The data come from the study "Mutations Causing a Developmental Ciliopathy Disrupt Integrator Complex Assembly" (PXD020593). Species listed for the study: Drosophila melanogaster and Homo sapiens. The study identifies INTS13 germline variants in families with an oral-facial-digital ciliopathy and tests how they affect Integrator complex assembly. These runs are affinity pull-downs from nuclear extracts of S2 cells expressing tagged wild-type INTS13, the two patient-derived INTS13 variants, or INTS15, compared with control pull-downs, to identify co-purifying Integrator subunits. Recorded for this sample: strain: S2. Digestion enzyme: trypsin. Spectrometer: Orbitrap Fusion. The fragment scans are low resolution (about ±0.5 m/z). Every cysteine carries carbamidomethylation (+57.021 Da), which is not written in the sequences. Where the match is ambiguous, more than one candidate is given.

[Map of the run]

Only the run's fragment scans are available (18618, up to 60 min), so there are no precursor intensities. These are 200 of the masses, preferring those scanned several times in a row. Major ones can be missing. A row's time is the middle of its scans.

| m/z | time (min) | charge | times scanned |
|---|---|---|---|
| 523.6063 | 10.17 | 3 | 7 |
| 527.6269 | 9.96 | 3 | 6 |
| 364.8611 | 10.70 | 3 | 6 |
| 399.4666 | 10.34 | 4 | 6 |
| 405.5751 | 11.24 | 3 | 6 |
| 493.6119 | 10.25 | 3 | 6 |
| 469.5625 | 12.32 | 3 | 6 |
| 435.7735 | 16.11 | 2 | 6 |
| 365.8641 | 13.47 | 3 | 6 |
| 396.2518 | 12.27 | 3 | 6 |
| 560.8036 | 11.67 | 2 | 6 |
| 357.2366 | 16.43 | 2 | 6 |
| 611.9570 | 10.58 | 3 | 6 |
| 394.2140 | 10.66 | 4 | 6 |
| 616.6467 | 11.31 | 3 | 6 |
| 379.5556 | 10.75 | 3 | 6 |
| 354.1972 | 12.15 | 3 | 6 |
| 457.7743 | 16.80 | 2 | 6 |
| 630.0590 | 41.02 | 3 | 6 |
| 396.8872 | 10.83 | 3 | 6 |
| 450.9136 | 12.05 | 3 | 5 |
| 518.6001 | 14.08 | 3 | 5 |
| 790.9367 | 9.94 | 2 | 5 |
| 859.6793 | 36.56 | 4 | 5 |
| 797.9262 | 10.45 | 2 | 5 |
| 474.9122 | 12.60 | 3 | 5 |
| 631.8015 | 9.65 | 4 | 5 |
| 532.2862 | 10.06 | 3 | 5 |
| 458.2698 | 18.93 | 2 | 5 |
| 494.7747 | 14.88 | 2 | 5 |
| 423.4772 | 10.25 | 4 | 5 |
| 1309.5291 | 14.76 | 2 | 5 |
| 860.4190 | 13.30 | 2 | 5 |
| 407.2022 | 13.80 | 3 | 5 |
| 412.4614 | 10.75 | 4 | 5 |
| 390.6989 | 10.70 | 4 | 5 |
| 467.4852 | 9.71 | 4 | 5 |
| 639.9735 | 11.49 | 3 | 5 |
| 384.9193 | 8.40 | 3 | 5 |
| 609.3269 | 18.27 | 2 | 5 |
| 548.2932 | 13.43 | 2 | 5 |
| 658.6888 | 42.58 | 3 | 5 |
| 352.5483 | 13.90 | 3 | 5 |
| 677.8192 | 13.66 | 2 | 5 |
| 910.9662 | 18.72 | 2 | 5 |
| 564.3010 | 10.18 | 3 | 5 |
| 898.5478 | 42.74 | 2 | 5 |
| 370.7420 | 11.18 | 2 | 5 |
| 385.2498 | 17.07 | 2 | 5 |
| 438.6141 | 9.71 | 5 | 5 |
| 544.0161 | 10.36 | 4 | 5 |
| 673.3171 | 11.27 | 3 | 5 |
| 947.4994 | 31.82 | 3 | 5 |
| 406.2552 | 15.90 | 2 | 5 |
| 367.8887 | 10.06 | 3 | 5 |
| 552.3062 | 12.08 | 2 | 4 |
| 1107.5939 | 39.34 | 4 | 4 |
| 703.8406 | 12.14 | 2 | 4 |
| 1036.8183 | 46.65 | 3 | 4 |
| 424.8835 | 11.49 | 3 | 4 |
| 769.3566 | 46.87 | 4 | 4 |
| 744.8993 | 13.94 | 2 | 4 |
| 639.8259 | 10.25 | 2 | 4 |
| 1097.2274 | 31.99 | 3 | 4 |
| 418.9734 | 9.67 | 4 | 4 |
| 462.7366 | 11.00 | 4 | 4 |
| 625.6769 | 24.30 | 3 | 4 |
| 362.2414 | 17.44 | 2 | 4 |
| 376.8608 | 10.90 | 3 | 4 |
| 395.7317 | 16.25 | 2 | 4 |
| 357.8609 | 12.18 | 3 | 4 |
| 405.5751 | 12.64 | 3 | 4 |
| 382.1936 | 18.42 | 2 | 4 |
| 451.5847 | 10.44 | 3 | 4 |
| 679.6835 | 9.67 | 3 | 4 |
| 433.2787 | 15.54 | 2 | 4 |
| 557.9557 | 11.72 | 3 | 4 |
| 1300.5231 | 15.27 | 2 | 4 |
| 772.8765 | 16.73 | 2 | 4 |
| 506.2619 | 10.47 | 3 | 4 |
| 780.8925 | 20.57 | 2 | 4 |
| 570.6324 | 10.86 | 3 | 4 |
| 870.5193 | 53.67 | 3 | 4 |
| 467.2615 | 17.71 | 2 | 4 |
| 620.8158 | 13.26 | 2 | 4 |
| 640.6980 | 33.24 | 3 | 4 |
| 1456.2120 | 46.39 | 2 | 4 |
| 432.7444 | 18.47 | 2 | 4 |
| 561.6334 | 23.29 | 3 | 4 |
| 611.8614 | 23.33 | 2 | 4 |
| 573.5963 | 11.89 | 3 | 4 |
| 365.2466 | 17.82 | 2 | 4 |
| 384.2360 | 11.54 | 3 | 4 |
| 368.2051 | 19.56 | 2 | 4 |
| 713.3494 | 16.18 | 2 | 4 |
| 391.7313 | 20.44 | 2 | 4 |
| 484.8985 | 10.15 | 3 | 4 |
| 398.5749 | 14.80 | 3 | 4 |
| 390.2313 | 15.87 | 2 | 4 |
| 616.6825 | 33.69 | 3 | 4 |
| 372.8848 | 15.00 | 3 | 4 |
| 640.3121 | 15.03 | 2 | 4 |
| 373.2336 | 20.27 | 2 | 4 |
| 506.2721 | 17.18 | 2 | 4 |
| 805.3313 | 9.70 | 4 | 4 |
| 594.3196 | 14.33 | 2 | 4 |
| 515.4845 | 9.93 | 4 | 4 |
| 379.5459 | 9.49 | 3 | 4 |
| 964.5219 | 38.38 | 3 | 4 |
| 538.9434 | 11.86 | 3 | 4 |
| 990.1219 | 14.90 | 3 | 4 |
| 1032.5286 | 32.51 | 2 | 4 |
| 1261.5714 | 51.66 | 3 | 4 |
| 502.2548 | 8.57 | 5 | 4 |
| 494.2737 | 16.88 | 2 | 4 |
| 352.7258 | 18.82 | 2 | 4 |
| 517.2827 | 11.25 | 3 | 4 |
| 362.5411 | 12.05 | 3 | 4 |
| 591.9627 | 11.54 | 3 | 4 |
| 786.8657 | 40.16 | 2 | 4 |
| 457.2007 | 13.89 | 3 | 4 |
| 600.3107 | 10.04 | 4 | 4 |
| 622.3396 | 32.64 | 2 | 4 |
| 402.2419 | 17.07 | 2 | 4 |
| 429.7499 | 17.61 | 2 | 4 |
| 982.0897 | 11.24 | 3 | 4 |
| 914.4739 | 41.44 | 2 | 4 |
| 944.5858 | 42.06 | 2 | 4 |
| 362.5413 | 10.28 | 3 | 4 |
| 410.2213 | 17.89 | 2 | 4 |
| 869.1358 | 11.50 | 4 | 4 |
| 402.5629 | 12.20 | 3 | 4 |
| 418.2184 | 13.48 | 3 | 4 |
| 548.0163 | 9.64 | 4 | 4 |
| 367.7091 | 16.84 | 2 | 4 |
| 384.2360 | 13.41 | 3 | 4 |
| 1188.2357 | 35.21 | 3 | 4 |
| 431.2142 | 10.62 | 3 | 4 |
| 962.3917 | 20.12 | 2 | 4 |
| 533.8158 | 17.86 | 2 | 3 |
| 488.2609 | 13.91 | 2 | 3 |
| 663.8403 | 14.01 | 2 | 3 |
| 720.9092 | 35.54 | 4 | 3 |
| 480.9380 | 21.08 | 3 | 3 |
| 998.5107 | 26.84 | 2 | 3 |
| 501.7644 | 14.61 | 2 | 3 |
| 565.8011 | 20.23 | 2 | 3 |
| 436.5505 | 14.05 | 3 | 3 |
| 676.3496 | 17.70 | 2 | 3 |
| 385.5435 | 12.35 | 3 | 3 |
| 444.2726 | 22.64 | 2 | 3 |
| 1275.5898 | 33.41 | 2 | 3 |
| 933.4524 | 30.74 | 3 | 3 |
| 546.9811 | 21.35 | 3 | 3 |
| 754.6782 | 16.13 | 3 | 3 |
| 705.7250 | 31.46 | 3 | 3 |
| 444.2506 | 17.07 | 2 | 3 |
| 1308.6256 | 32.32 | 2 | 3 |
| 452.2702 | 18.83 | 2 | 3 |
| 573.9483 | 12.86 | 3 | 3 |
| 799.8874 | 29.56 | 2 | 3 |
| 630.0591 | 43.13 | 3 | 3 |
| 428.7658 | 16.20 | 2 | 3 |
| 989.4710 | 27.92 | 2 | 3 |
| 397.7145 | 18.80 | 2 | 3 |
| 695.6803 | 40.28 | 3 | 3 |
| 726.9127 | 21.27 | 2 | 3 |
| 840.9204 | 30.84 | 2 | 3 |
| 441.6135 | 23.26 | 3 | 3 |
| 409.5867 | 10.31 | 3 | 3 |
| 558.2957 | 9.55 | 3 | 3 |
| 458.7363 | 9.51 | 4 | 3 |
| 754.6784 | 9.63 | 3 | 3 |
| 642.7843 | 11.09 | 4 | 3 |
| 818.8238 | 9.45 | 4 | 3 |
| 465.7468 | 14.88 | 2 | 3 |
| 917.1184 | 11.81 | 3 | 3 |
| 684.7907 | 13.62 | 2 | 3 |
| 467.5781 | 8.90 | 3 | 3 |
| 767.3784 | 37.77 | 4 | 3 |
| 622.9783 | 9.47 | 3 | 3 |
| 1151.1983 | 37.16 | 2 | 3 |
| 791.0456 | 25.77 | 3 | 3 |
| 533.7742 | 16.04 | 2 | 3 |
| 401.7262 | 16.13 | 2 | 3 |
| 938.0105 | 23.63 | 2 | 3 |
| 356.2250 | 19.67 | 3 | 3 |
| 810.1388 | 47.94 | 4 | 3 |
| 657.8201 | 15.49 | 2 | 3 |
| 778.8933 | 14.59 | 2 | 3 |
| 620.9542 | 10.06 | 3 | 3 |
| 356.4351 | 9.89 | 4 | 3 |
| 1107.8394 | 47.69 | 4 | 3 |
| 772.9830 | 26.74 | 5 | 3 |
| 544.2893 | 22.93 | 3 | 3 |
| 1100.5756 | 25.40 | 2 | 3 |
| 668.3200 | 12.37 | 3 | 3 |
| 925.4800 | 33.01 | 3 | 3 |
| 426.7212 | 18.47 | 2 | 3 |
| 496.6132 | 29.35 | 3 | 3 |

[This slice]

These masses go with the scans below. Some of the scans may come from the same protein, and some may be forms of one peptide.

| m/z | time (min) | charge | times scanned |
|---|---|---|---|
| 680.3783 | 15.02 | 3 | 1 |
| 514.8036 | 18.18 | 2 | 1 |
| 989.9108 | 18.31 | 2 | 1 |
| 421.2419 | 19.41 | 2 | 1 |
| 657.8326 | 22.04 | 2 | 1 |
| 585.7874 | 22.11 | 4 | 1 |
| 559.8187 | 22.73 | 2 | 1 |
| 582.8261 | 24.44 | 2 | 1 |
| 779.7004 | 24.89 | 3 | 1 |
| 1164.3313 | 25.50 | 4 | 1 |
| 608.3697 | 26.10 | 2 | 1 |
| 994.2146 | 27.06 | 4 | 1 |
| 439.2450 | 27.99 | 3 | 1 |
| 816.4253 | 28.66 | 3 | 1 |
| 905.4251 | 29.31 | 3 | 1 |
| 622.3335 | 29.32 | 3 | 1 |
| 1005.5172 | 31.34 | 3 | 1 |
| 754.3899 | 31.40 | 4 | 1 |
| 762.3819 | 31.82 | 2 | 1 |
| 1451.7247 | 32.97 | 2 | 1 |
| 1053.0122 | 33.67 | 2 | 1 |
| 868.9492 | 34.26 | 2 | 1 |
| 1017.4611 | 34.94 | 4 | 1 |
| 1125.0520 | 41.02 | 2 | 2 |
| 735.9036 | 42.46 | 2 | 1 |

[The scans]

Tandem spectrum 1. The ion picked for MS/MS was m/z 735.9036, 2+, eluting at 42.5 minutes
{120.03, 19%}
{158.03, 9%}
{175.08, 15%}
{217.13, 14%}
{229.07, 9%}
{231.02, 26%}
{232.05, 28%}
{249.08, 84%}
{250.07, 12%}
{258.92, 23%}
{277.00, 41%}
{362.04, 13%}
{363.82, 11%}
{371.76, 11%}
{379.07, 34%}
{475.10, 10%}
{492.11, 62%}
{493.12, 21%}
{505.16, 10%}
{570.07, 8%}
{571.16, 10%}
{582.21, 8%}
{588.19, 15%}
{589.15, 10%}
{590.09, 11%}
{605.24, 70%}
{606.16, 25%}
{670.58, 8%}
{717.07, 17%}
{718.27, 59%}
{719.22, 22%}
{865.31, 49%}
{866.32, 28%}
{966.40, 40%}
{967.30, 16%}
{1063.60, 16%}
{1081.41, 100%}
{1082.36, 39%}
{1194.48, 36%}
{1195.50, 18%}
Matched peaks:
m/z 175.08: y1 +R
m/z 232.05: y2 +G
m/z 379.07: y3 +F
m/z 492.11: y4 +L
m/z 605.24: y5 +L
m/z 718.27: y6 +L
m/z 865.31: y7 +F
m/z 966.40: y8 +T
m/z 1081.41: y9 +D
m/z 1194.48: y10 +I
m/z 277.00: b2 +EF
m/z 505.16: b4 +ID
m/z 158.03: y1-NH3
m/z 258.92: b2-H2O
m/z 249.08: a2
m/z 362.04: a3 or y3-NH3
m/z 588.19: b5-H2O or y5-NH3
m/z 120.03: Imm-F
m/z 493.12: y4 M+1
m/z 719.22: y6 M+1
m/z 967.30: y8 M+1
m/z 1082.36: y9 M+1
m/z 1195.50: y10 M+1
Candidate sequences:
  EFIDTFLLLFGR 99%
From: choline-phosphate cytidylyltransferase (Pcyt1, Q7K4C7)

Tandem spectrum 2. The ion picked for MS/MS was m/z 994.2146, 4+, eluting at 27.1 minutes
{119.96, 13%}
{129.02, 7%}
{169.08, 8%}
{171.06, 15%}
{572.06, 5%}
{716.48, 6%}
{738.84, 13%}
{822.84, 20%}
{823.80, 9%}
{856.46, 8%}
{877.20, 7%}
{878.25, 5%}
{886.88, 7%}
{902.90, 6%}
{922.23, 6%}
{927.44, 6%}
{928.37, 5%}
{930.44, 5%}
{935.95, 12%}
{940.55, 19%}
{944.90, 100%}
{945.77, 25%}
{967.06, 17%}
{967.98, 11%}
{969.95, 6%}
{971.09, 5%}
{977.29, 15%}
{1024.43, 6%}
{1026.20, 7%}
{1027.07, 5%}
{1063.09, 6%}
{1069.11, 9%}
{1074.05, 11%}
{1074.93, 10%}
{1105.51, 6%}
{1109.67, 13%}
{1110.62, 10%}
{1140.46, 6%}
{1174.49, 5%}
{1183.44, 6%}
Matched peaks:
m/z 738.84: y12 2+
m/z 822.84: y14 2+ +PA
m/z 886.88: y15 2+ +K
m/z 967.06: y16 2+ +C
m/z 1074.05: y18 2+ +TI
m/z 716.48: y18 3+
m/z 1109.67: y19 2+ +A
m/z 1183.44: y20 2+ +F
m/z 856.46: y22 3+ +SD
m/z 977.29: y26 3+
m/z 1026.20: y27 3+ +F
m/z 1069.11: y28 3+ +Q
m/z 171.06: a2
m/z 119.96: Imm-F
Candidate sequences:
  VVPASTSQQFFSGASDFATICKPAPYSHDEEAMLER 90%
From: choline-phosphate cytidylyltransferase (Pcyt1, Q7K4C7)

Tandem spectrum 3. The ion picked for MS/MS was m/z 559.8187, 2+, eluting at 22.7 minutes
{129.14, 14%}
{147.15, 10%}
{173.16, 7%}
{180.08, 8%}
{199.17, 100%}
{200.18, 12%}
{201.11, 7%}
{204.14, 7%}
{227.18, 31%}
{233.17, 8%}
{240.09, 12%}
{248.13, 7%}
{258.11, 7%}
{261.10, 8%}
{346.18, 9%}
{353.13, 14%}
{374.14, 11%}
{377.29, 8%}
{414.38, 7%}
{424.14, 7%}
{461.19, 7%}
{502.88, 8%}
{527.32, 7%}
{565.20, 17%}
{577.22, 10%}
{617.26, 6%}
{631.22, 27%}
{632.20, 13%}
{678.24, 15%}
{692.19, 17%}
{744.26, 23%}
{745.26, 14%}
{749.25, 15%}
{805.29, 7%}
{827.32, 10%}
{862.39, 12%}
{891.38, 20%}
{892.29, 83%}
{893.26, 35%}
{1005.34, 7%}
Matched peaks:
m/z 147.15: y1 +K
m/z 248.13: y2 +T
m/z 377.29: y3 +E
m/z 577.22: y5 +SL
m/z 692.19: y6 +D
m/z 805.29: y7 +I
m/z 892.29: y8 +S
m/z 1005.34: y9 +I
m/z 227.18: b2 +LI
m/z 129.14: y1-H2O
m/z 199.17: a2
m/z 893.26: y8 M+1
Candidate sequences:
  LISIDSLETK 99%
From: Borealin (borr, Q9VLD6)

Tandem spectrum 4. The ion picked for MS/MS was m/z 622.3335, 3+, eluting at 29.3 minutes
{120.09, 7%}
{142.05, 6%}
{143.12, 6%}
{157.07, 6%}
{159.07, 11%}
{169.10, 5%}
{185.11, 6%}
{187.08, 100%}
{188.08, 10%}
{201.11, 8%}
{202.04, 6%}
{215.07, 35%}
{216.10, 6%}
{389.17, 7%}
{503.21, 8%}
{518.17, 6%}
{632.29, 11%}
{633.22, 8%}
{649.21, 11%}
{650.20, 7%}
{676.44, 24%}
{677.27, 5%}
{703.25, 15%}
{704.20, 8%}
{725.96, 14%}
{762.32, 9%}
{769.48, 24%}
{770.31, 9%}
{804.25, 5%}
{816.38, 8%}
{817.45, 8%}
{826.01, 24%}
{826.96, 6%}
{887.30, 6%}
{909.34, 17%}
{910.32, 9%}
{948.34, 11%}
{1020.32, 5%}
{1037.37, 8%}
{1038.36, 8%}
Matched peaks:
m/z 389.17: y3 +NKK
m/z 518.17: y4 +E
m/z 649.21: y5 +M
m/z 762.32: y6 +L
m/z 909.34: y7 +F
m/z 1037.37: y8 +Q
m/z 676.44: y11 2+ +SNL
m/z 725.96: y12 2+ +V
m/z 769.48: y13 2+ +S
m/z 826.01: y14 2+ +L
m/z 215.07: b2 +DV
m/z 1020.32: y8-NH3
m/z 187.08: a2
m/z 120.09: Imm-F
m/z 910.32: y7 M+1
Candidate sequences:
  DVLSVSNLQFLMENKK 99%
From: Signal recognition particle 19 kDa protein (Srp19, P49963)

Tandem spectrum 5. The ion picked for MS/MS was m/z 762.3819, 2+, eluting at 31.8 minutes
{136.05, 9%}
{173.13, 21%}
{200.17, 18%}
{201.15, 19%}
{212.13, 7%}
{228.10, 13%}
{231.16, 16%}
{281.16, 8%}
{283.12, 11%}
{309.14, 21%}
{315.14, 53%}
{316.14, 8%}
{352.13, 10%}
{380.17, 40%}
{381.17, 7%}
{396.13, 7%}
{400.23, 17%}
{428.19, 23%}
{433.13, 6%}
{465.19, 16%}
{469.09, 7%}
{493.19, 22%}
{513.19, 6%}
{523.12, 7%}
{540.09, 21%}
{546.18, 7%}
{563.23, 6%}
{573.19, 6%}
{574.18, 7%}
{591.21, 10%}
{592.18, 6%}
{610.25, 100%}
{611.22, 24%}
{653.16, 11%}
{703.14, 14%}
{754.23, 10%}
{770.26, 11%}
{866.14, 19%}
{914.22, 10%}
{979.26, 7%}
Matched peaks:
m/z 231.16: y2 +IV
m/z 513.19: y5 +PNA
m/z 610.25: y6 +P
m/z 770.26: y7 +C
m/z 201.15: b2 +SL
m/z 315.14: b3 +N
m/z 428.19: b4 +I
m/z 591.21: b5 +Y
m/z 754.23: b6 +Y
m/z 914.22: b7 +C
m/z 573.19: b5-H2O
m/z 574.18: b5-NH3
m/z 173.13: a2
m/z 400.23: a4
m/z 563.23: a5
m/z 136.05: Imm-Y
m/z 611.22: y6 M+1
Candidate sequences:
  SLNIYYCPPNAIV 99%
From: Uncharacterized protein (Ski8, Q9XZ19)

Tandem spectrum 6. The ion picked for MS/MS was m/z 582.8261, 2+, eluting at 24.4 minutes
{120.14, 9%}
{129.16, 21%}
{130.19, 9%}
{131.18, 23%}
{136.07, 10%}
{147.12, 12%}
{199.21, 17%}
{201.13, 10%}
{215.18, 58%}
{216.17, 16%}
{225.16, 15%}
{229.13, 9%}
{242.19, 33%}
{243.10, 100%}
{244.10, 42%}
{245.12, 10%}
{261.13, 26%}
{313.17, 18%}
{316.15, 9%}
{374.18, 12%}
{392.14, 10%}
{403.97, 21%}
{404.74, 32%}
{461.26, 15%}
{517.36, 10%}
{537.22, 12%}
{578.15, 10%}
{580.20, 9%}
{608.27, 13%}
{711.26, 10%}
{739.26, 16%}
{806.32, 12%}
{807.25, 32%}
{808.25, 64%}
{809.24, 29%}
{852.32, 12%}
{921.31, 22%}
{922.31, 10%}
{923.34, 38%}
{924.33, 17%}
Matched peaks:
m/z 147.12: y1 +K
m/z 261.13: y2 +N
m/z 374.18: y3 +L
m/z 537.22: y4 +Y
m/z 608.27: y5 +A
m/z 739.26: y6 +M
m/z 852.32: y7 +L
m/z 923.34: y8 +A
m/z 242.19: b2 +LQ
m/z 313.17: b3 +A
m/z 129.16: y1-H2O
m/z 243.10: y2-H2O
m/z 225.16: b2-NH3
m/z 136.07: Imm-Y
m/z 924.33: y8 M+1
Candidate sequences:
  LQALMAYLNK 99%
From: RE70822p (BAG2, Q9VUQ1)

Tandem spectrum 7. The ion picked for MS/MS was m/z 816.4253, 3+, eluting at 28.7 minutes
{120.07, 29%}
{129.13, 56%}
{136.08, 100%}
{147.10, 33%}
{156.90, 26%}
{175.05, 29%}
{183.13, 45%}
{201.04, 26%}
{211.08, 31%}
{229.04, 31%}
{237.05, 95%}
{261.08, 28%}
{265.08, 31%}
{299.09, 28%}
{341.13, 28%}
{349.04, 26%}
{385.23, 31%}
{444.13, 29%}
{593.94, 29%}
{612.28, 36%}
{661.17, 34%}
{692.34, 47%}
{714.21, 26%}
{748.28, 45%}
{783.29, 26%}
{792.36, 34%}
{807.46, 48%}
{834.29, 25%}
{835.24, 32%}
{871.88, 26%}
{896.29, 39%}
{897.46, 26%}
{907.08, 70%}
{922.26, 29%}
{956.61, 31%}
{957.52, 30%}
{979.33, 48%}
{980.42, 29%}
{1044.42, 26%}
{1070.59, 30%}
Matched peaks:
m/z 175.05: y1 +R
m/z 385.23: y3 +PI
m/z 612.28: y5 +NI
m/z 896.29: y8 +ANV
m/z 692.34: y12 2+
m/z 871.88: y15 2+ +QVM
m/z 907.08: y16 2+ +A
m/z 956.61: y17 2+ +V
m/z 1070.59: y19 2+ +PM
m/z 714.21: y19 3+
m/z 834.29: b8
m/z 156.90: y1-H2O
m/z 807.46: y14 2+ or y7-H2O
m/z 120.07: Imm-F
m/z 136.08: Imm-Y
m/z 897.46: y8 M+1
Candidate sequences:
  YGSPMVAQVMPDKFANVNIPIR 90%
From: Borealin (borr, Q9VLD6)

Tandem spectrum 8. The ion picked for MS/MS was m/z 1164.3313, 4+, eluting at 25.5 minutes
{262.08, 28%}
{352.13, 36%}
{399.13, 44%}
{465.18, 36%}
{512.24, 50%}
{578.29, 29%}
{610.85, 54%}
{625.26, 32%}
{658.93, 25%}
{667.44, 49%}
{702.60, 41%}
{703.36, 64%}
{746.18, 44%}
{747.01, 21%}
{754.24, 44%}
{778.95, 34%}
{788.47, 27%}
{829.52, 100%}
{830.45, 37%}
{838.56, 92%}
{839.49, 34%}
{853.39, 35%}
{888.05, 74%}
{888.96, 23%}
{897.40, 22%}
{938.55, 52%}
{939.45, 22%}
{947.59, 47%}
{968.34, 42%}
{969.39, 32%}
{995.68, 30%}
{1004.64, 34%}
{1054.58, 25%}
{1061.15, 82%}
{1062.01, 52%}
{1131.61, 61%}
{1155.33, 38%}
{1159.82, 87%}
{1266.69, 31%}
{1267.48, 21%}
Matched peaks: -
Candidate sequences: not identified

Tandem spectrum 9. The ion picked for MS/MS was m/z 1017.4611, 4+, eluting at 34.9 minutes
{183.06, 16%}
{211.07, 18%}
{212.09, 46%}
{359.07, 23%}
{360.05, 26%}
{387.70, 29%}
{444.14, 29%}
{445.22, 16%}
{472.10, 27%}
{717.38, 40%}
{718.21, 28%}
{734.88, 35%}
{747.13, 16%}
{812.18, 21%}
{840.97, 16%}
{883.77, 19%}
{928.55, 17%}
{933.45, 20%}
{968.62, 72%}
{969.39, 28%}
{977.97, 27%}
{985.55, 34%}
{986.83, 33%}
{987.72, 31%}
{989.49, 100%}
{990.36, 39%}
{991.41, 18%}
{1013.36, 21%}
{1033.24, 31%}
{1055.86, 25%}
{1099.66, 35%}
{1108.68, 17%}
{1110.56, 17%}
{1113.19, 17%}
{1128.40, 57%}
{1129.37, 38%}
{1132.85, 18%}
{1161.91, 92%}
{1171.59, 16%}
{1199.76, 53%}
Matched peaks:
m/z 387.70: y6 2+
m/z 933.45: y15 2+
m/z 1055.86: y17 2+ +ED
m/z 1033.24: y25 3+
m/z 1099.66: y27 3+ +VT
m/z 1132.85: y28 3+ +V
m/z 1161.91: y29 3+ +S
m/z 211.07: b2 +LP
m/z 472.10: b4 +NF
m/z 1108.68: b10
m/z 734.88: b13 2+ +PFD
m/z 183.06: a2
Candidate sequences:
  LPNFLSVVTHPFDPETYEDEIDEEETMDEEGRQR 90%
From: Another transcription unit protein (Atu, Q94546)

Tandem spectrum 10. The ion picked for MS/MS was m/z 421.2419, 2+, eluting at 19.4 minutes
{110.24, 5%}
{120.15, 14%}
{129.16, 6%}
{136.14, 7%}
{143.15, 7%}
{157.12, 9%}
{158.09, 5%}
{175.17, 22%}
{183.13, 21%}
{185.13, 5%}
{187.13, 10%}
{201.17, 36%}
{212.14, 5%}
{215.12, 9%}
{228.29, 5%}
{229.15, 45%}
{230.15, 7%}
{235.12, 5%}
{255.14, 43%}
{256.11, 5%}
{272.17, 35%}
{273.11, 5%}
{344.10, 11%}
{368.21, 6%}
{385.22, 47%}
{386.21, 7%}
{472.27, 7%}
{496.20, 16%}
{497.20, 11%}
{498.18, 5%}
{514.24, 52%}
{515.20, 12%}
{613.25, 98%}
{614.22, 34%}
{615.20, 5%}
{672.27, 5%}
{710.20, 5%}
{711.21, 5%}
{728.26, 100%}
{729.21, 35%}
Matched peaks:
m/z 175.17: y1 +R
m/z 272.17: y2 +P
m/z 385.22: y3 +I
m/z 514.24: y4 +E
m/z 613.25: y5 +V
m/z 728.26: y6 +D
m/z 229.15: b2 +ID
m/z 157.12: y1-H2O
m/z 368.21: y3-NH3
m/z 496.20: y4-H2O
m/z 710.20: y6-H2O
m/z 201.17: a2
m/z 386.21: y3 M+1
m/z 515.20: y4 M+1
m/z 614.22: y5 M+1
m/z 729.21: y6 M+1
Candidate sequences:
  IDVEIPR 99%
From: Another transcription unit protein (Atu, Q94546)

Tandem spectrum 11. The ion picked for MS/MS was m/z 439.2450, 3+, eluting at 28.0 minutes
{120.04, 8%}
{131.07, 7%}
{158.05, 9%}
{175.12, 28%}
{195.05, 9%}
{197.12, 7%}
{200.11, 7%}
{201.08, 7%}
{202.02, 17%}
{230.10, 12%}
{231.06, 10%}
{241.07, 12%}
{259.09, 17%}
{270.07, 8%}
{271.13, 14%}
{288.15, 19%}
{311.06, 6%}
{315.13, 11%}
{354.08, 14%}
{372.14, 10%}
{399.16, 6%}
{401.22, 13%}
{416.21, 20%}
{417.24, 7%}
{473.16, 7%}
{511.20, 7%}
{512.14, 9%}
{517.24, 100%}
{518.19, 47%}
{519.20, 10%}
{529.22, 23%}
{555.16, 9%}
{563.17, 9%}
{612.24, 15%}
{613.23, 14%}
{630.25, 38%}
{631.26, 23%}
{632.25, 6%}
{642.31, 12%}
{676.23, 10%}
Matched peaks:
m/z 175.12: y1 +R
m/z 288.15: y2 +L
m/z 416.21: y3 +Q
m/z 517.24: y4 +T
m/z 630.25: y5 +L
m/z 529.22: y9 2+
m/z 259.09: b2 +EE
m/z 372.14: b3 +L
m/z 158.05: y1-NH3
m/z 270.07: y2-H2O
m/z 271.13: y2-NH3
m/z 399.16: y3-NH3
m/z 241.07: b2-H2O
m/z 354.08: b3-H2O
m/z 555.16: b5-H2O
m/z 417.24: y3 M+1
m/z 518.19: y4 M+1
Candidate sequences:
  EELSNILTQLR 99%
From: Large ribosomal subunit protein eL36 (RpL36, P49630)

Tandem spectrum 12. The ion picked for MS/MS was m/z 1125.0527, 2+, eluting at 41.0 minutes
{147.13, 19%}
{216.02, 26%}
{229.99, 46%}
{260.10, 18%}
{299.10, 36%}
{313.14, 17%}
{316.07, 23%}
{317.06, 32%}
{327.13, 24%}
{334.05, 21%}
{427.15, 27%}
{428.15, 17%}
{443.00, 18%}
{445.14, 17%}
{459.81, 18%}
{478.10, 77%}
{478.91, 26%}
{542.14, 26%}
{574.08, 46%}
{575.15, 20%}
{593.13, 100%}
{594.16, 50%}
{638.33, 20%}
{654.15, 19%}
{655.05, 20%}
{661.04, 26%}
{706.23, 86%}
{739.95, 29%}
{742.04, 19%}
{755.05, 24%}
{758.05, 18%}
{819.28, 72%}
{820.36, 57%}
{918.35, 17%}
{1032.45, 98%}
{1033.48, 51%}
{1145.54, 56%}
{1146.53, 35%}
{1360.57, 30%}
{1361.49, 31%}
Matched peaks:
m/z 147.13: y1 +K
m/z 260.10: y2 +I
m/z 478.10: y4 +SM
m/z 593.13: y5 +D
m/z 706.23: y6 +I
m/z 819.28: y7 +L
m/z 918.35: y8 +V
m/z 1032.45: y9 +N
m/z 1145.54: y10 +I
m/z 1360.57: y12 +SQ
m/z 229.99: b2 +DN
m/z 317.06: b3 +S
m/z 445.14: b4 +Q
m/z 574.08: b5 +E
m/z 427.15: b4-H2O
m/z 758.05: b7-H2O
m/z 661.04: a6
m/z 478.91: y4 M+1
m/z 594.16: y5 M+1
m/z 1033.48: y9 M+1
m/z 1146.53: y10 M+1
m/z 1361.49: y12 M+1
Candidate sequences:
  DNSQEDSLSQINVLIDSMIK 99%
From: RE70822p (BAG2, Q9VUQ1)

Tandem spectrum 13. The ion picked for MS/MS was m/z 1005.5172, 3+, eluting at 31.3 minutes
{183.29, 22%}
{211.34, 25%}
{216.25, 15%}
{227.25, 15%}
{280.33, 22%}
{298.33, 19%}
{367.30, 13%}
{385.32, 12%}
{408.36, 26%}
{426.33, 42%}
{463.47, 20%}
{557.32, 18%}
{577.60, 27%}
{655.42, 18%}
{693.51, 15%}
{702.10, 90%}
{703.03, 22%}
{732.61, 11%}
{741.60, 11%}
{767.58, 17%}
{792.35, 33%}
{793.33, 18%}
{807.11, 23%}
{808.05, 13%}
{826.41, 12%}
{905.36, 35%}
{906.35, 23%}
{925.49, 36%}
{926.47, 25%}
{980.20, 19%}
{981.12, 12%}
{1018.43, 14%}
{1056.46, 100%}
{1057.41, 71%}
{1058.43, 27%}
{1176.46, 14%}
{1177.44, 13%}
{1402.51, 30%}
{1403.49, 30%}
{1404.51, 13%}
Matched peaks:
m/z 792.35: y6
m/z 905.36: y7 +I
m/z 1018.43: y8 +I
m/z 1176.46: y10 +GT
m/z 1402.51: y12 +PE
m/z 702.10: y12 2+
m/z 767.58: y13 2+ +M
m/z 980.20: y17 2+
m/z 655.42: b6
m/z 826.41: b8 +GN
m/z 925.49: b9 +V
m/z 463.47: b9 2+
m/z 1056.46: b10 +M
m/z 577.60: b11 2+ +P
m/z 741.60: b14 2+ +LSQ
m/z 807.11: b15 2+ +M
m/z 732.61: b14-H2O 2+
m/z 793.33: y6 M+1
m/z 906.35: y7 M+1
m/z 926.47: b9 M+1
m/z 1057.41: b10 M+1
m/z 1177.44: y10 M+1
m/z 1403.49: y12 M+1
Candidate sequences:
  KATLQIGNVMPLSQMPEGTIICNLEEK 90%
From: Large ribosomal subunit protein uL2 (RpL8, Q9V3G1)

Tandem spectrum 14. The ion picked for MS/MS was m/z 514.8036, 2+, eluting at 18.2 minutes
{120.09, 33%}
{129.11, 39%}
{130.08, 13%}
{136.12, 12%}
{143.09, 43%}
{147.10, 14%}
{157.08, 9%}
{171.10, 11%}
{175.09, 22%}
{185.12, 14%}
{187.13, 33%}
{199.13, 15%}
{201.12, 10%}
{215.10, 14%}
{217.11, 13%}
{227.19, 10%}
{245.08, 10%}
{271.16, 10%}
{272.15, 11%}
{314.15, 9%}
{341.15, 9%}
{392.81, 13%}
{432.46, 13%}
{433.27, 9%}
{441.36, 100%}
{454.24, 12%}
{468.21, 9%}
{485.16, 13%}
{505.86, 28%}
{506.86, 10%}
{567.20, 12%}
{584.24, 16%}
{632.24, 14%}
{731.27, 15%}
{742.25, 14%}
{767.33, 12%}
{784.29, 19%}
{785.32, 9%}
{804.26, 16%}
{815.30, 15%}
Matched peaks: -
Candidate sequences: no reliable match

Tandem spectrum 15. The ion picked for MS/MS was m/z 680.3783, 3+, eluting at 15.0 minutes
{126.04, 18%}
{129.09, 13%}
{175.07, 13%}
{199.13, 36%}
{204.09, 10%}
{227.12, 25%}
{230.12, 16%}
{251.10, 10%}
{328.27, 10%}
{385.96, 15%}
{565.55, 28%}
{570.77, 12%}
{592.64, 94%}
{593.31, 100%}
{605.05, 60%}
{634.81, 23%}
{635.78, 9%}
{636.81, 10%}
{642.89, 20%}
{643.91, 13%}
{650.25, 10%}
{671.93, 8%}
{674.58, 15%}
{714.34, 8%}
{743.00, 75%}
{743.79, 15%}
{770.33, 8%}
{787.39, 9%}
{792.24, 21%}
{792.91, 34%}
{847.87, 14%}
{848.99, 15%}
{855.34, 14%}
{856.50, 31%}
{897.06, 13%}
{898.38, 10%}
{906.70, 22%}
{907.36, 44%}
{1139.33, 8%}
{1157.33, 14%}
Matched peaks:
m/z 175.07: y1 +R
m/z 770.33: y6
m/z 385.96: y6 2+
m/z 593.31: y10 2+
m/z 650.25: y11 2+ +D
m/z 714.34: y12 2+ +K
m/z 743.00: y13 2+ +G
m/z 792.91: y14 2+ +V
m/z 856.50: y15 2+ +Q
m/z 907.36: y16 2+ +T
m/z 605.05: y16 3+
m/z 642.89: y17 3+ +L
m/z 227.12: b2 +IL
m/z 328.27: b3 +T
m/z 855.34: b8
m/z 199.13: a2
m/z 674.58: parent-H2O 3+
Candidate sequences:
  ILTQVGKDPTTDRPTQLR 99%
From: Another transcription unit protein (Atu, Q94546)

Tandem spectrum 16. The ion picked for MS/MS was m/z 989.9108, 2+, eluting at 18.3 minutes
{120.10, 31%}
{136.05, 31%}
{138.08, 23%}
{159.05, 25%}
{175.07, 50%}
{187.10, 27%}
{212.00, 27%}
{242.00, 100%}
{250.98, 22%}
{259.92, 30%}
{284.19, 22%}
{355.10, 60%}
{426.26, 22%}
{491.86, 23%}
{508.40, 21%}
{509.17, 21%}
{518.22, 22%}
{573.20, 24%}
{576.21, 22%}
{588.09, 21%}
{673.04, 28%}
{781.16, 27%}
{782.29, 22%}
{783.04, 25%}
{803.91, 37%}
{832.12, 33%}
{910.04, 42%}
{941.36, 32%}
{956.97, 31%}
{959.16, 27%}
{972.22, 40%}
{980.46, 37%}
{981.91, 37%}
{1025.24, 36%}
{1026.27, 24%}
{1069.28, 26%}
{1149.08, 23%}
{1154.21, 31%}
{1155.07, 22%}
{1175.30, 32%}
Matched peaks:
m/z 175.07: y1 +R
m/z 781.16: y7
m/z 910.04: y8 +E
m/z 1025.24: y9 +D
m/z 1154.21: y10 +E
m/z 803.91: y14 2+
m/z 159.05: b2 +AS
m/z 259.92: b3 +T
m/z 1069.28: b10
m/z 242.00: b3-H2O
m/z 355.10: b4-H2O
m/z 518.22: b5-H2O
m/z 980.46: parent-H2O 2+
m/z 120.10: Imm-F
m/z 136.05: Imm-Y
m/z 1026.27: y9 M+1
m/z 1155.07: y10 M+1
Candidate sequences:
  ASTIYSSDEDEGSDFEAR 90%
From: Another transcription unit protein (Atu, Q94546)

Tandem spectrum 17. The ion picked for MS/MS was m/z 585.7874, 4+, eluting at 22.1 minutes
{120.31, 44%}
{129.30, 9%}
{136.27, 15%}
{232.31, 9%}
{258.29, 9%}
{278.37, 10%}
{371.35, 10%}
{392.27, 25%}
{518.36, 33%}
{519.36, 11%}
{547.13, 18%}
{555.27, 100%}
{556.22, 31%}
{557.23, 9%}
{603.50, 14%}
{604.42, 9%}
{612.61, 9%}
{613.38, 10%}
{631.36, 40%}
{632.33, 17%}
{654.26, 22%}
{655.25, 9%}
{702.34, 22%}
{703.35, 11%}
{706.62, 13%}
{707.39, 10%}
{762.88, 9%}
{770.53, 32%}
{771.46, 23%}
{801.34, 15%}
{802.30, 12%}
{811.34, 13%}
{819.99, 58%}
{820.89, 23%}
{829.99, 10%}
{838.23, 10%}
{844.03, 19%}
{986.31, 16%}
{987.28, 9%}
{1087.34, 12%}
Matched peaks:
m/z 232.31: y2 +GR
m/z 392.27: y3 +C
m/z 555.27: y4 +Y
m/z 278.37: y4 2+
m/z 654.26: y5 +V
m/z 801.34: y6 +F
m/z 986.31: y8 +GQ
m/z 1087.34: y9 +T
m/z 612.61: y10 2+ +H
m/z 819.99: y14 2+
m/z 547.13: y14 3+
m/z 258.29: b2 +KE
m/z 371.35: b3 +L
m/z 518.36: b4 +F
m/z 631.36: b5 +I
m/z 702.34: b6 +A
m/z 770.53: b14 2+
m/z 844.03: b15 2+ +F
m/z 706.62: b13 2+ or y12 2+
m/z 120.31: Imm-F
m/z 136.27: Imm-Y
m/z 519.36: b4 M+1
m/z 556.22: y4 M+1
m/z 632.33: b5 M+1
m/z 655.25: y5 M+1
m/z 703.35: b6 M+1
m/z 987.28: y8 M+1
Candidate sequences:
  KELFIAPEGMHTGQFVYCGR 99%
From: Large ribosomal subunit protein uL2 (RpL8, Q9V3G1)

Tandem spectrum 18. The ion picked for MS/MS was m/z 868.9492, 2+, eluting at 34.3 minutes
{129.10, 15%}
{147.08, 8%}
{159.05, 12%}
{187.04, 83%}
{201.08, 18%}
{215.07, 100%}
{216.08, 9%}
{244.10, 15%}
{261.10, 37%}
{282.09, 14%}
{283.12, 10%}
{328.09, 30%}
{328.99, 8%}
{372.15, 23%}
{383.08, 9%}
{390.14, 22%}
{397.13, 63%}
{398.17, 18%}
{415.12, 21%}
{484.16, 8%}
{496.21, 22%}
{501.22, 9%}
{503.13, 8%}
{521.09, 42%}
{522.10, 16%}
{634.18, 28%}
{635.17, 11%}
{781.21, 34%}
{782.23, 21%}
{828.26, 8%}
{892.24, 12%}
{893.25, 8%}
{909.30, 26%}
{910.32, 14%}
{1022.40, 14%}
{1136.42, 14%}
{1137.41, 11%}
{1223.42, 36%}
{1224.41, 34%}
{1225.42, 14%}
Against scan 4, the neutral mass is about 128.09 Da lighter. Shared peaks include scan 4's b2. Moved by the same mass: scan 4's y3 to 261.10 (y2 here), y4 to 390.14 (y3 here), y5 to 521.09 (y4 here), y6 to 634.18 (y5 here), y7 to 781.21 (y6 here).
Matched peaks:
m/z 147.08: y1 +K
m/z 261.10: y2 +N
m/z 390.14: y3 +E
m/z 521.09: y4 +M
m/z 634.18: y5 +L
m/z 781.21: y6 +F
m/z 909.30: y7 +Q
m/z 1022.40: y8 +L
m/z 1136.42: y9 +N
m/z 1223.42: y10 +S
m/z 215.07: b2 +DV
m/z 328.09: b3 +L
m/z 415.12: b4 +S
m/z 828.26: b8
m/z 372.15: y3-H2O
m/z 503.13: y4-H2O
m/z 892.24: y7-NH3
m/z 397.13: b4-H2O
m/z 496.21: b5-H2O
m/z 187.04: a2
m/z 398.17: b4-H2O M+1
m/z 522.10: y4 M+1
m/z 635.17: y5 M+1
m/z 782.23: y6 M+1
m/z 893.25: y7-NH3 M+1
m/z 910.32: y7 M+1
m/z 1137.41: y9 M+1
m/z 1224.41: y10 M+1
Candidate sequences:
  DVLSVSNLQFLMENK 99%
From: Signal recognition particle 19 kDa protein (Srp19, P49963)

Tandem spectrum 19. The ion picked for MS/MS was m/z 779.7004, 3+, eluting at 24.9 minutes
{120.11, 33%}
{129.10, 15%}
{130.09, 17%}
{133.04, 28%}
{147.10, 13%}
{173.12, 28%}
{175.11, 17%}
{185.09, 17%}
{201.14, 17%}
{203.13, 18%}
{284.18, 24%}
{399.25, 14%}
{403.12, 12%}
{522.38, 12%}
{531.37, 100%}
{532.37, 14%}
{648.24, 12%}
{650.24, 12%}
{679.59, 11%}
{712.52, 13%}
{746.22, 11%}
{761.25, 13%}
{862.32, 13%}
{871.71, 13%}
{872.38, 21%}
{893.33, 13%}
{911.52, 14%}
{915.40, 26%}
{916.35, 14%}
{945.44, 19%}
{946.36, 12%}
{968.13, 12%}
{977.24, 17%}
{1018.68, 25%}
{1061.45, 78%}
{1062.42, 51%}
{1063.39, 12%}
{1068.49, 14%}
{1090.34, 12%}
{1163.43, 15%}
Matched peaks:
m/z 147.10: y1 +K
m/z 403.12: y7 2+
m/z 977.24: y9 +TA
m/z 1090.34: y10 +L
m/z 872.38: y16 2+
m/z 915.40: y17 2+ +S
m/z 201.14: b2 +SL
m/z 893.33: b8
m/z 129.10: y1-H2O
m/z 130.09: y1-NH3
m/z 173.12: a2
m/z 120.11: Imm-F
Candidate sequences:
  SLCFSPNSQLLLTASDDGHM[Oxidation]K 90%
From: Uncharacterized protein (Ski8, Q9XZ19)

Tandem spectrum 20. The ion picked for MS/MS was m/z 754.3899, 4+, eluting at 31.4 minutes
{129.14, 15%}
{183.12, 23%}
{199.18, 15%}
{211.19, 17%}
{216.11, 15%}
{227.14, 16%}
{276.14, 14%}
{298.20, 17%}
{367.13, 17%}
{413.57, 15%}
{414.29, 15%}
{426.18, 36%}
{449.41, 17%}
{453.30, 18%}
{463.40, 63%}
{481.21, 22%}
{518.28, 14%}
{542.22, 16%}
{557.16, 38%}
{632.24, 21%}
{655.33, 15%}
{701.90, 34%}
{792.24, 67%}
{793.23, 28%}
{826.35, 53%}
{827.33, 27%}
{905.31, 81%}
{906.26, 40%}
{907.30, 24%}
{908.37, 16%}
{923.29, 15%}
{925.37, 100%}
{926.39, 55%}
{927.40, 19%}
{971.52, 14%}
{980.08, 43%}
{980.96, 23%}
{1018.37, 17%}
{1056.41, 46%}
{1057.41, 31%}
Same neutral mass as scan 13, at another charge and at about the same time. Recurring here: that scan's b9, b9 2+, b10, y6, y7, y8, y12 2+ and y17 2+.
Matched peaks:
m/z 276.14: y2 +EK
m/z 518.28: y4 +LE
m/z 632.24: y5 +N
m/z 792.24: y6 +C
m/z 905.31: y7 +I
m/z 453.30: y7 2+
m/z 1018.37: y8 +I
m/z 701.90: y12 2+
m/z 980.08: y17 2+
m/z 542.22: b5
m/z 655.33: b6 +I
m/z 826.35: b8 +GN
m/z 413.57: b8 2+
m/z 925.37: b9 +V
m/z 463.40: b9 2+
m/z 1056.41: b10 +M
m/z 793.23: y6 M+1
m/z 827.33: b8 M+1
m/z 906.26: y7 M+1
m/z 926.39: b9 M+1
m/z 1057.41: b10 M+1
Candidate sequences:
  KATLQIGNVMPLSQMPEGTIICNLEEK 99%
From: Large ribosomal subunit protein uL2 (RpL8, Q9V3G1)

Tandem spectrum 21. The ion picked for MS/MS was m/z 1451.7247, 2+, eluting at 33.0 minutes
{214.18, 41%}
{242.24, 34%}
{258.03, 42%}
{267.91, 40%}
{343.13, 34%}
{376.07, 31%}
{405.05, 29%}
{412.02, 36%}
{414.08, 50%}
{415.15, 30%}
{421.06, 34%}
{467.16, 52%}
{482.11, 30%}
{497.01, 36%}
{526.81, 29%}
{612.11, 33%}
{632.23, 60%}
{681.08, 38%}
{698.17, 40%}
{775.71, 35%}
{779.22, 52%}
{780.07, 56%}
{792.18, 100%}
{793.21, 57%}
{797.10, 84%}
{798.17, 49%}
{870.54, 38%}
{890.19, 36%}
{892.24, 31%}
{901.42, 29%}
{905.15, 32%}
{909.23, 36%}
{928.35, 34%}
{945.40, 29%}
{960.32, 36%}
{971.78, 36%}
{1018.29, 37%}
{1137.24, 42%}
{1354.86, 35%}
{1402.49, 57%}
Relative to scan 13, this peptide measures about 112.09 Da lighter. Recurring here: that scan's y6, y7, y8 and y12.
Matched peaks:
m/z 405.05: y3 +EEK
m/z 632.23: y5 +NL
m/z 792.18: y6 +C
m/z 905.15: y7 +I
m/z 1018.29: y8 +I
m/z 1402.49: y12
m/z 775.71: y13 2+ +M[Oxidation]
m/z 414.08: b4
m/z 698.17: b7 +IGN
m/z 928.35: b9 +VM
m/z 267.91: b3-H2O
m/z 779.22: b8-H2O
m/z 258.03: a3
m/z 793.21: y6 M+1
Candidate sequences:
  ATLQIGNVMPLSQM[Oxidation]PEGTIICNLEEK 85%
  ATLQIGNVM[Oxidation]PLSQMPEGTIICNLEEK 5%
Localization is not certain.
From: Large ribosomal subunit protein uL2 (RpL8, Q9V3G1)

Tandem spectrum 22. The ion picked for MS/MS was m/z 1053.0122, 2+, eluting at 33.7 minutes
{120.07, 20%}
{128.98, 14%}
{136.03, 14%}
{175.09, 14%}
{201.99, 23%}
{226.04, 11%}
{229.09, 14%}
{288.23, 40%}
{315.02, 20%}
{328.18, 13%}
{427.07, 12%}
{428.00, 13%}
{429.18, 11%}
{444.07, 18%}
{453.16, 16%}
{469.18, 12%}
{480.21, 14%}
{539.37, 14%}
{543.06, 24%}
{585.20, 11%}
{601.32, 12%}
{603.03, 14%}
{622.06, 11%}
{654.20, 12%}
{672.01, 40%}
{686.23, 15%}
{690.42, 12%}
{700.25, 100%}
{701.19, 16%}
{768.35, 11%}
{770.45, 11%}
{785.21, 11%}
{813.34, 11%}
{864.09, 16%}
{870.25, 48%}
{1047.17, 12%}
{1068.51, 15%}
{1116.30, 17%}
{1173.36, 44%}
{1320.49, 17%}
Matched peaks:
m/z 175.09: y1 +R
m/z 288.23: y2 +L
m/z 603.03: y5 +AED
m/z 700.25: y6 +P
m/z 813.34: y7 +I
m/z 870.25: y8 +G
m/z 1116.30: y10 +MD
m/z 1173.36: y11 +G
m/z 1320.49: y12 +F
m/z 201.99: b2 +SN
m/z 315.02: b3 +I
m/z 444.07: b4 +E
m/z 543.06: b5 +V
m/z 672.01: b6 +E
m/z 785.21: b7 +I
m/z 585.20: y5-H2O
m/z 427.07: b4-NH3
m/z 654.20: b6-H2O
m/z 768.35: b7-NH3
m/z 120.07: Imm-F
m/z 701.19: y6 M+1
Candidate sequences:
  SNIEVEIFGMDGIPAEDLR 99%
From: Bub3 interacting GLEBS and zinc finger domain protein, isoform F (BuGZ, M9PBC6)

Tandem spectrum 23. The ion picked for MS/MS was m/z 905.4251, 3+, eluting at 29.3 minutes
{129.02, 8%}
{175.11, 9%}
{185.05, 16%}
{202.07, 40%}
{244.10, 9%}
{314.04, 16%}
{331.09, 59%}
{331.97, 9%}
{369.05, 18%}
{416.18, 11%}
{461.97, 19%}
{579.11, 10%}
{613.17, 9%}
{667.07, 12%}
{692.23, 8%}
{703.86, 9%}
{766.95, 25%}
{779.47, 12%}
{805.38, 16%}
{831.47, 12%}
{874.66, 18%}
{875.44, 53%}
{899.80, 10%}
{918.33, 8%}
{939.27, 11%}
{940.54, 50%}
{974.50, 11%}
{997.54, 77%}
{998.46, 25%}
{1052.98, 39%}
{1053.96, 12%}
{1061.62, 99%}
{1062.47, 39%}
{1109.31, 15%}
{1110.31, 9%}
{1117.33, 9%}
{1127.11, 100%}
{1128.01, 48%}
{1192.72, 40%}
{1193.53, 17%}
Matched peaks:
m/z 175.11: y1 +R
m/z 416.18: y3 +LQ
m/z 579.11: y4 +Y
m/z 692.23: y5 +L
m/z 805.38: y6 +I
m/z 918.33: y7 +I
m/z 667.07: y10 2+ +REE
m/z 766.95: y12 2+ +AE
m/z 831.47: y13 2+ +E
m/z 875.44: y14 2+ +S
m/z 940.54: y15 2+ +M
m/z 997.54: y16 2+ +N
m/z 1061.62: y17 2+ +Q
m/z 1127.11: y18 2+ +M
m/z 1192.72: y19 2+ +M
m/z 202.07: b2 +SN
m/z 331.09: b3 +E
m/z 461.97: b4 +M
m/z 185.05: b2-NH3
m/z 314.04: b3-NH3
Candidate sequences:
  SNEMMQNMSEAEREEIILYLQR 99%
From: RE70822p (BAG2, Q9VUQ1)

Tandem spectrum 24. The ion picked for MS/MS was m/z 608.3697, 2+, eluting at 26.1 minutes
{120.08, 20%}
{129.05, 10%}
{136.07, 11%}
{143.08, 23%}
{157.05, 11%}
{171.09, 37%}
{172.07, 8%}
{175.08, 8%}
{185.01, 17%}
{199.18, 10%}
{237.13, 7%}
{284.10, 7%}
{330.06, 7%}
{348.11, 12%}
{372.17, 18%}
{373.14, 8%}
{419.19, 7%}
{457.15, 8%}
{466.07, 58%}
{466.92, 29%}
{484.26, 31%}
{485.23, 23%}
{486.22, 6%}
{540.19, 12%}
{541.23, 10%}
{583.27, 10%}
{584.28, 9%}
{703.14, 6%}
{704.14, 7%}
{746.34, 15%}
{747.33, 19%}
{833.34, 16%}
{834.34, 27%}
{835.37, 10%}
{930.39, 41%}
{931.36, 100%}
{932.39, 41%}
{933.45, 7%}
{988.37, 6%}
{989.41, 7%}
Matched peaks:
m/z 175.08: y1 +R
m/z 171.09: b2 +LG
m/z 284.10: b3 +L
m/z 157.05: y1-H2O
m/z 143.08: a2
Candidate sequences:
  LGLGSLHILHR 30%
  another sequence or form 70%
From: Tropomodulin, isoform N (tmod, A0A0B4K6N4), if the peptide is right

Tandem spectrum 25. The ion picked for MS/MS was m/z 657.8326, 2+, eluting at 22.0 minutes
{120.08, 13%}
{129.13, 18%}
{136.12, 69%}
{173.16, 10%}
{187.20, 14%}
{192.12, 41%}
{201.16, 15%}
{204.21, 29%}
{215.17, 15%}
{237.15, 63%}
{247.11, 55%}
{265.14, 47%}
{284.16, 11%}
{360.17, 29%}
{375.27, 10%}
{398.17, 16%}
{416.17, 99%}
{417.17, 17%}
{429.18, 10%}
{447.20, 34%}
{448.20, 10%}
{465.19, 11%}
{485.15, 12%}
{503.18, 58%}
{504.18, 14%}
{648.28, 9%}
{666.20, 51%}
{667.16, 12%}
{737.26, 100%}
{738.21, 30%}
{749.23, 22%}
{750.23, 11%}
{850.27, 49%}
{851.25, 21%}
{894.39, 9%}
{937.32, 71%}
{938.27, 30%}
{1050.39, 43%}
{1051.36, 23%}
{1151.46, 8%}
Matched peaks:
m/z 204.21: y2 +GK
m/z 416.17: y4 +PD
m/z 503.18: y5 +S
m/z 666.20: y6 +Y
m/z 737.26: y7 +A
m/z 850.27: y8 +I
m/z 937.32: y9 +S
m/z 1050.39: y10 +L
m/z 1151.46: y11 +T
m/z 265.14: b2 +YT
m/z 465.19: b4 +LS
m/z 129.13: y1-H2O
m/z 398.17: y4-H2O
m/z 485.15: y5-H2O
m/z 247.11: b2-H2O
m/z 360.17: b3-H2O
m/z 447.20: b4-H2O
m/z 237.15: a2
m/z 417.17: y4 M+1
m/z 448.20: b4-H2O M+1
m/z 504.18: y5 M+1
m/z 667.16: y6 M+1
m/z 738.21: y7 M+1
m/z 851.25: y8 M+1
m/z 938.27: y9 M+1
m/z 1051.36: y10 M+1
Candidate sequences:
  YTLSIAYSPDGK 99%
From: Uncharacterized protein (Ski8, Q9XZ19)

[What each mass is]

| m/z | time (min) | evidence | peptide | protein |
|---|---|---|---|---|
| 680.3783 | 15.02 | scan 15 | ILTQVGKDPTTDRPTQLR | Atu |
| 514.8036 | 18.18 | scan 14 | not assigned | - |
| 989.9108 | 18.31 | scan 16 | ASTIYSSDEDEGSDFEAR | Atu |
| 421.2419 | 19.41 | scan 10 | IDVEIPR | Atu |
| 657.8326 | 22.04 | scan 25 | YTLSIAYSPDGK | Ski8 |
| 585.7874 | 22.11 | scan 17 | KELFIAPEGMHTGQFVYCGR | RpL8 |
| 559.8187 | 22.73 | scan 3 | LISIDSLETK | borr |
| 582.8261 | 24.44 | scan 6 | LQALMAYLNK | BAG2 |
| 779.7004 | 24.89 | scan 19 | SLCFSPNSQLLLTASDDGHM[Oxidation]K | Ski8 |
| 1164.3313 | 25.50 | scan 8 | not assigned | - |
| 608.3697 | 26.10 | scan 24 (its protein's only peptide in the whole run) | LGLGSLHILHR (only a guess) | tmod, if the peptide is right (rests on one peptide) |
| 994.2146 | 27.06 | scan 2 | VVPASTSQQFFSGASDFATICKPAPYSHDEEAMLER | Pcyt1 |
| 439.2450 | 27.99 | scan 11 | EELSNILTQLR | RpL36 |
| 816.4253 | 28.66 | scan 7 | YGSPMVAQVMPDKFANVNIPIR | borr |
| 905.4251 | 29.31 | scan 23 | SNEMMQNMSEAEREEIILYLQR | BAG2 |
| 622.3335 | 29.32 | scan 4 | DVLSVSNLQFLMENKK | Srp19 |
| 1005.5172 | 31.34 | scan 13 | KATLQIGNVMPLSQMPEGTIICNLEEK | RpL8 |
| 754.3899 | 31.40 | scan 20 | KATLQIGNVMPLSQMPEGTIICNLEEK | RpL8 |
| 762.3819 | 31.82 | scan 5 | SLNIYYCPPNAIV | Ski8 |
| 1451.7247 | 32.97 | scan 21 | ATLQIGNVMPLSQM[Oxidation]PEGTIICNLEEK (site uncertain) | RpL8 |
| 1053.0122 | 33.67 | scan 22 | SNIEVEIFGMDGIPAEDLR | BuGZ |
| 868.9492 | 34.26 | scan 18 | DVLSVSNLQFLMENK | Srp19 |
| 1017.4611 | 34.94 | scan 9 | LPNFLSVVTHPFDPETYEDEIDEEETMDEEGRQR | Atu |
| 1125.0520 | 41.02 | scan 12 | DNSQEDSLSQINVLIDSMIK | BAG2 |
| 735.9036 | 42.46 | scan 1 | EFIDTFLLLFGR | Pcyt1 |

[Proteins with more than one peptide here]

- Scans 1 and 2: 2 peptides of choline-phosphate cytidylyltransferase (Pcyt1, Q7K4C7). These scans cover residues 148-183 and 403-414 of its 526 residues.
- Scans 3 and 7: 2 peptides of Borealin (borr, Q9VLD6). These scans cover residues 34-43 and 242-263 of its 315 residues.
- Scans 4 and 18: 2 peptides of Signal recognition particle 19 kDa protein (Srp19, P49963). These scans cover residues 59-74 of its 160 residues.
- Scans 5, 19 and 25: 3 peptides of Uncharacterized protein (Ski8, Q9XZ19). These scans cover residues 172-183, 217-237 and 319-331 of its 331 residues.
- Scans 6, 12 and 23: 3 peptides of RE70822p (BAG2, Q9VUQ1). These scans cover residues 114-135, 152-171 and 234-243 of its 248 residues.
- Scans 9, 10, 15 and 16: 4 peptides of Another transcription unit protein (Atu, Q94546). These scans cover residues 380-386, 400-433, 542-559 and 630-647 of its 725 residues.
- Scans 13, 17, 20 and 21: 3 peptides of Large ribosomal subunit protein uL2 (RpL8, Q9V3G1). These scans cover residues 73-119 of its 256 residues.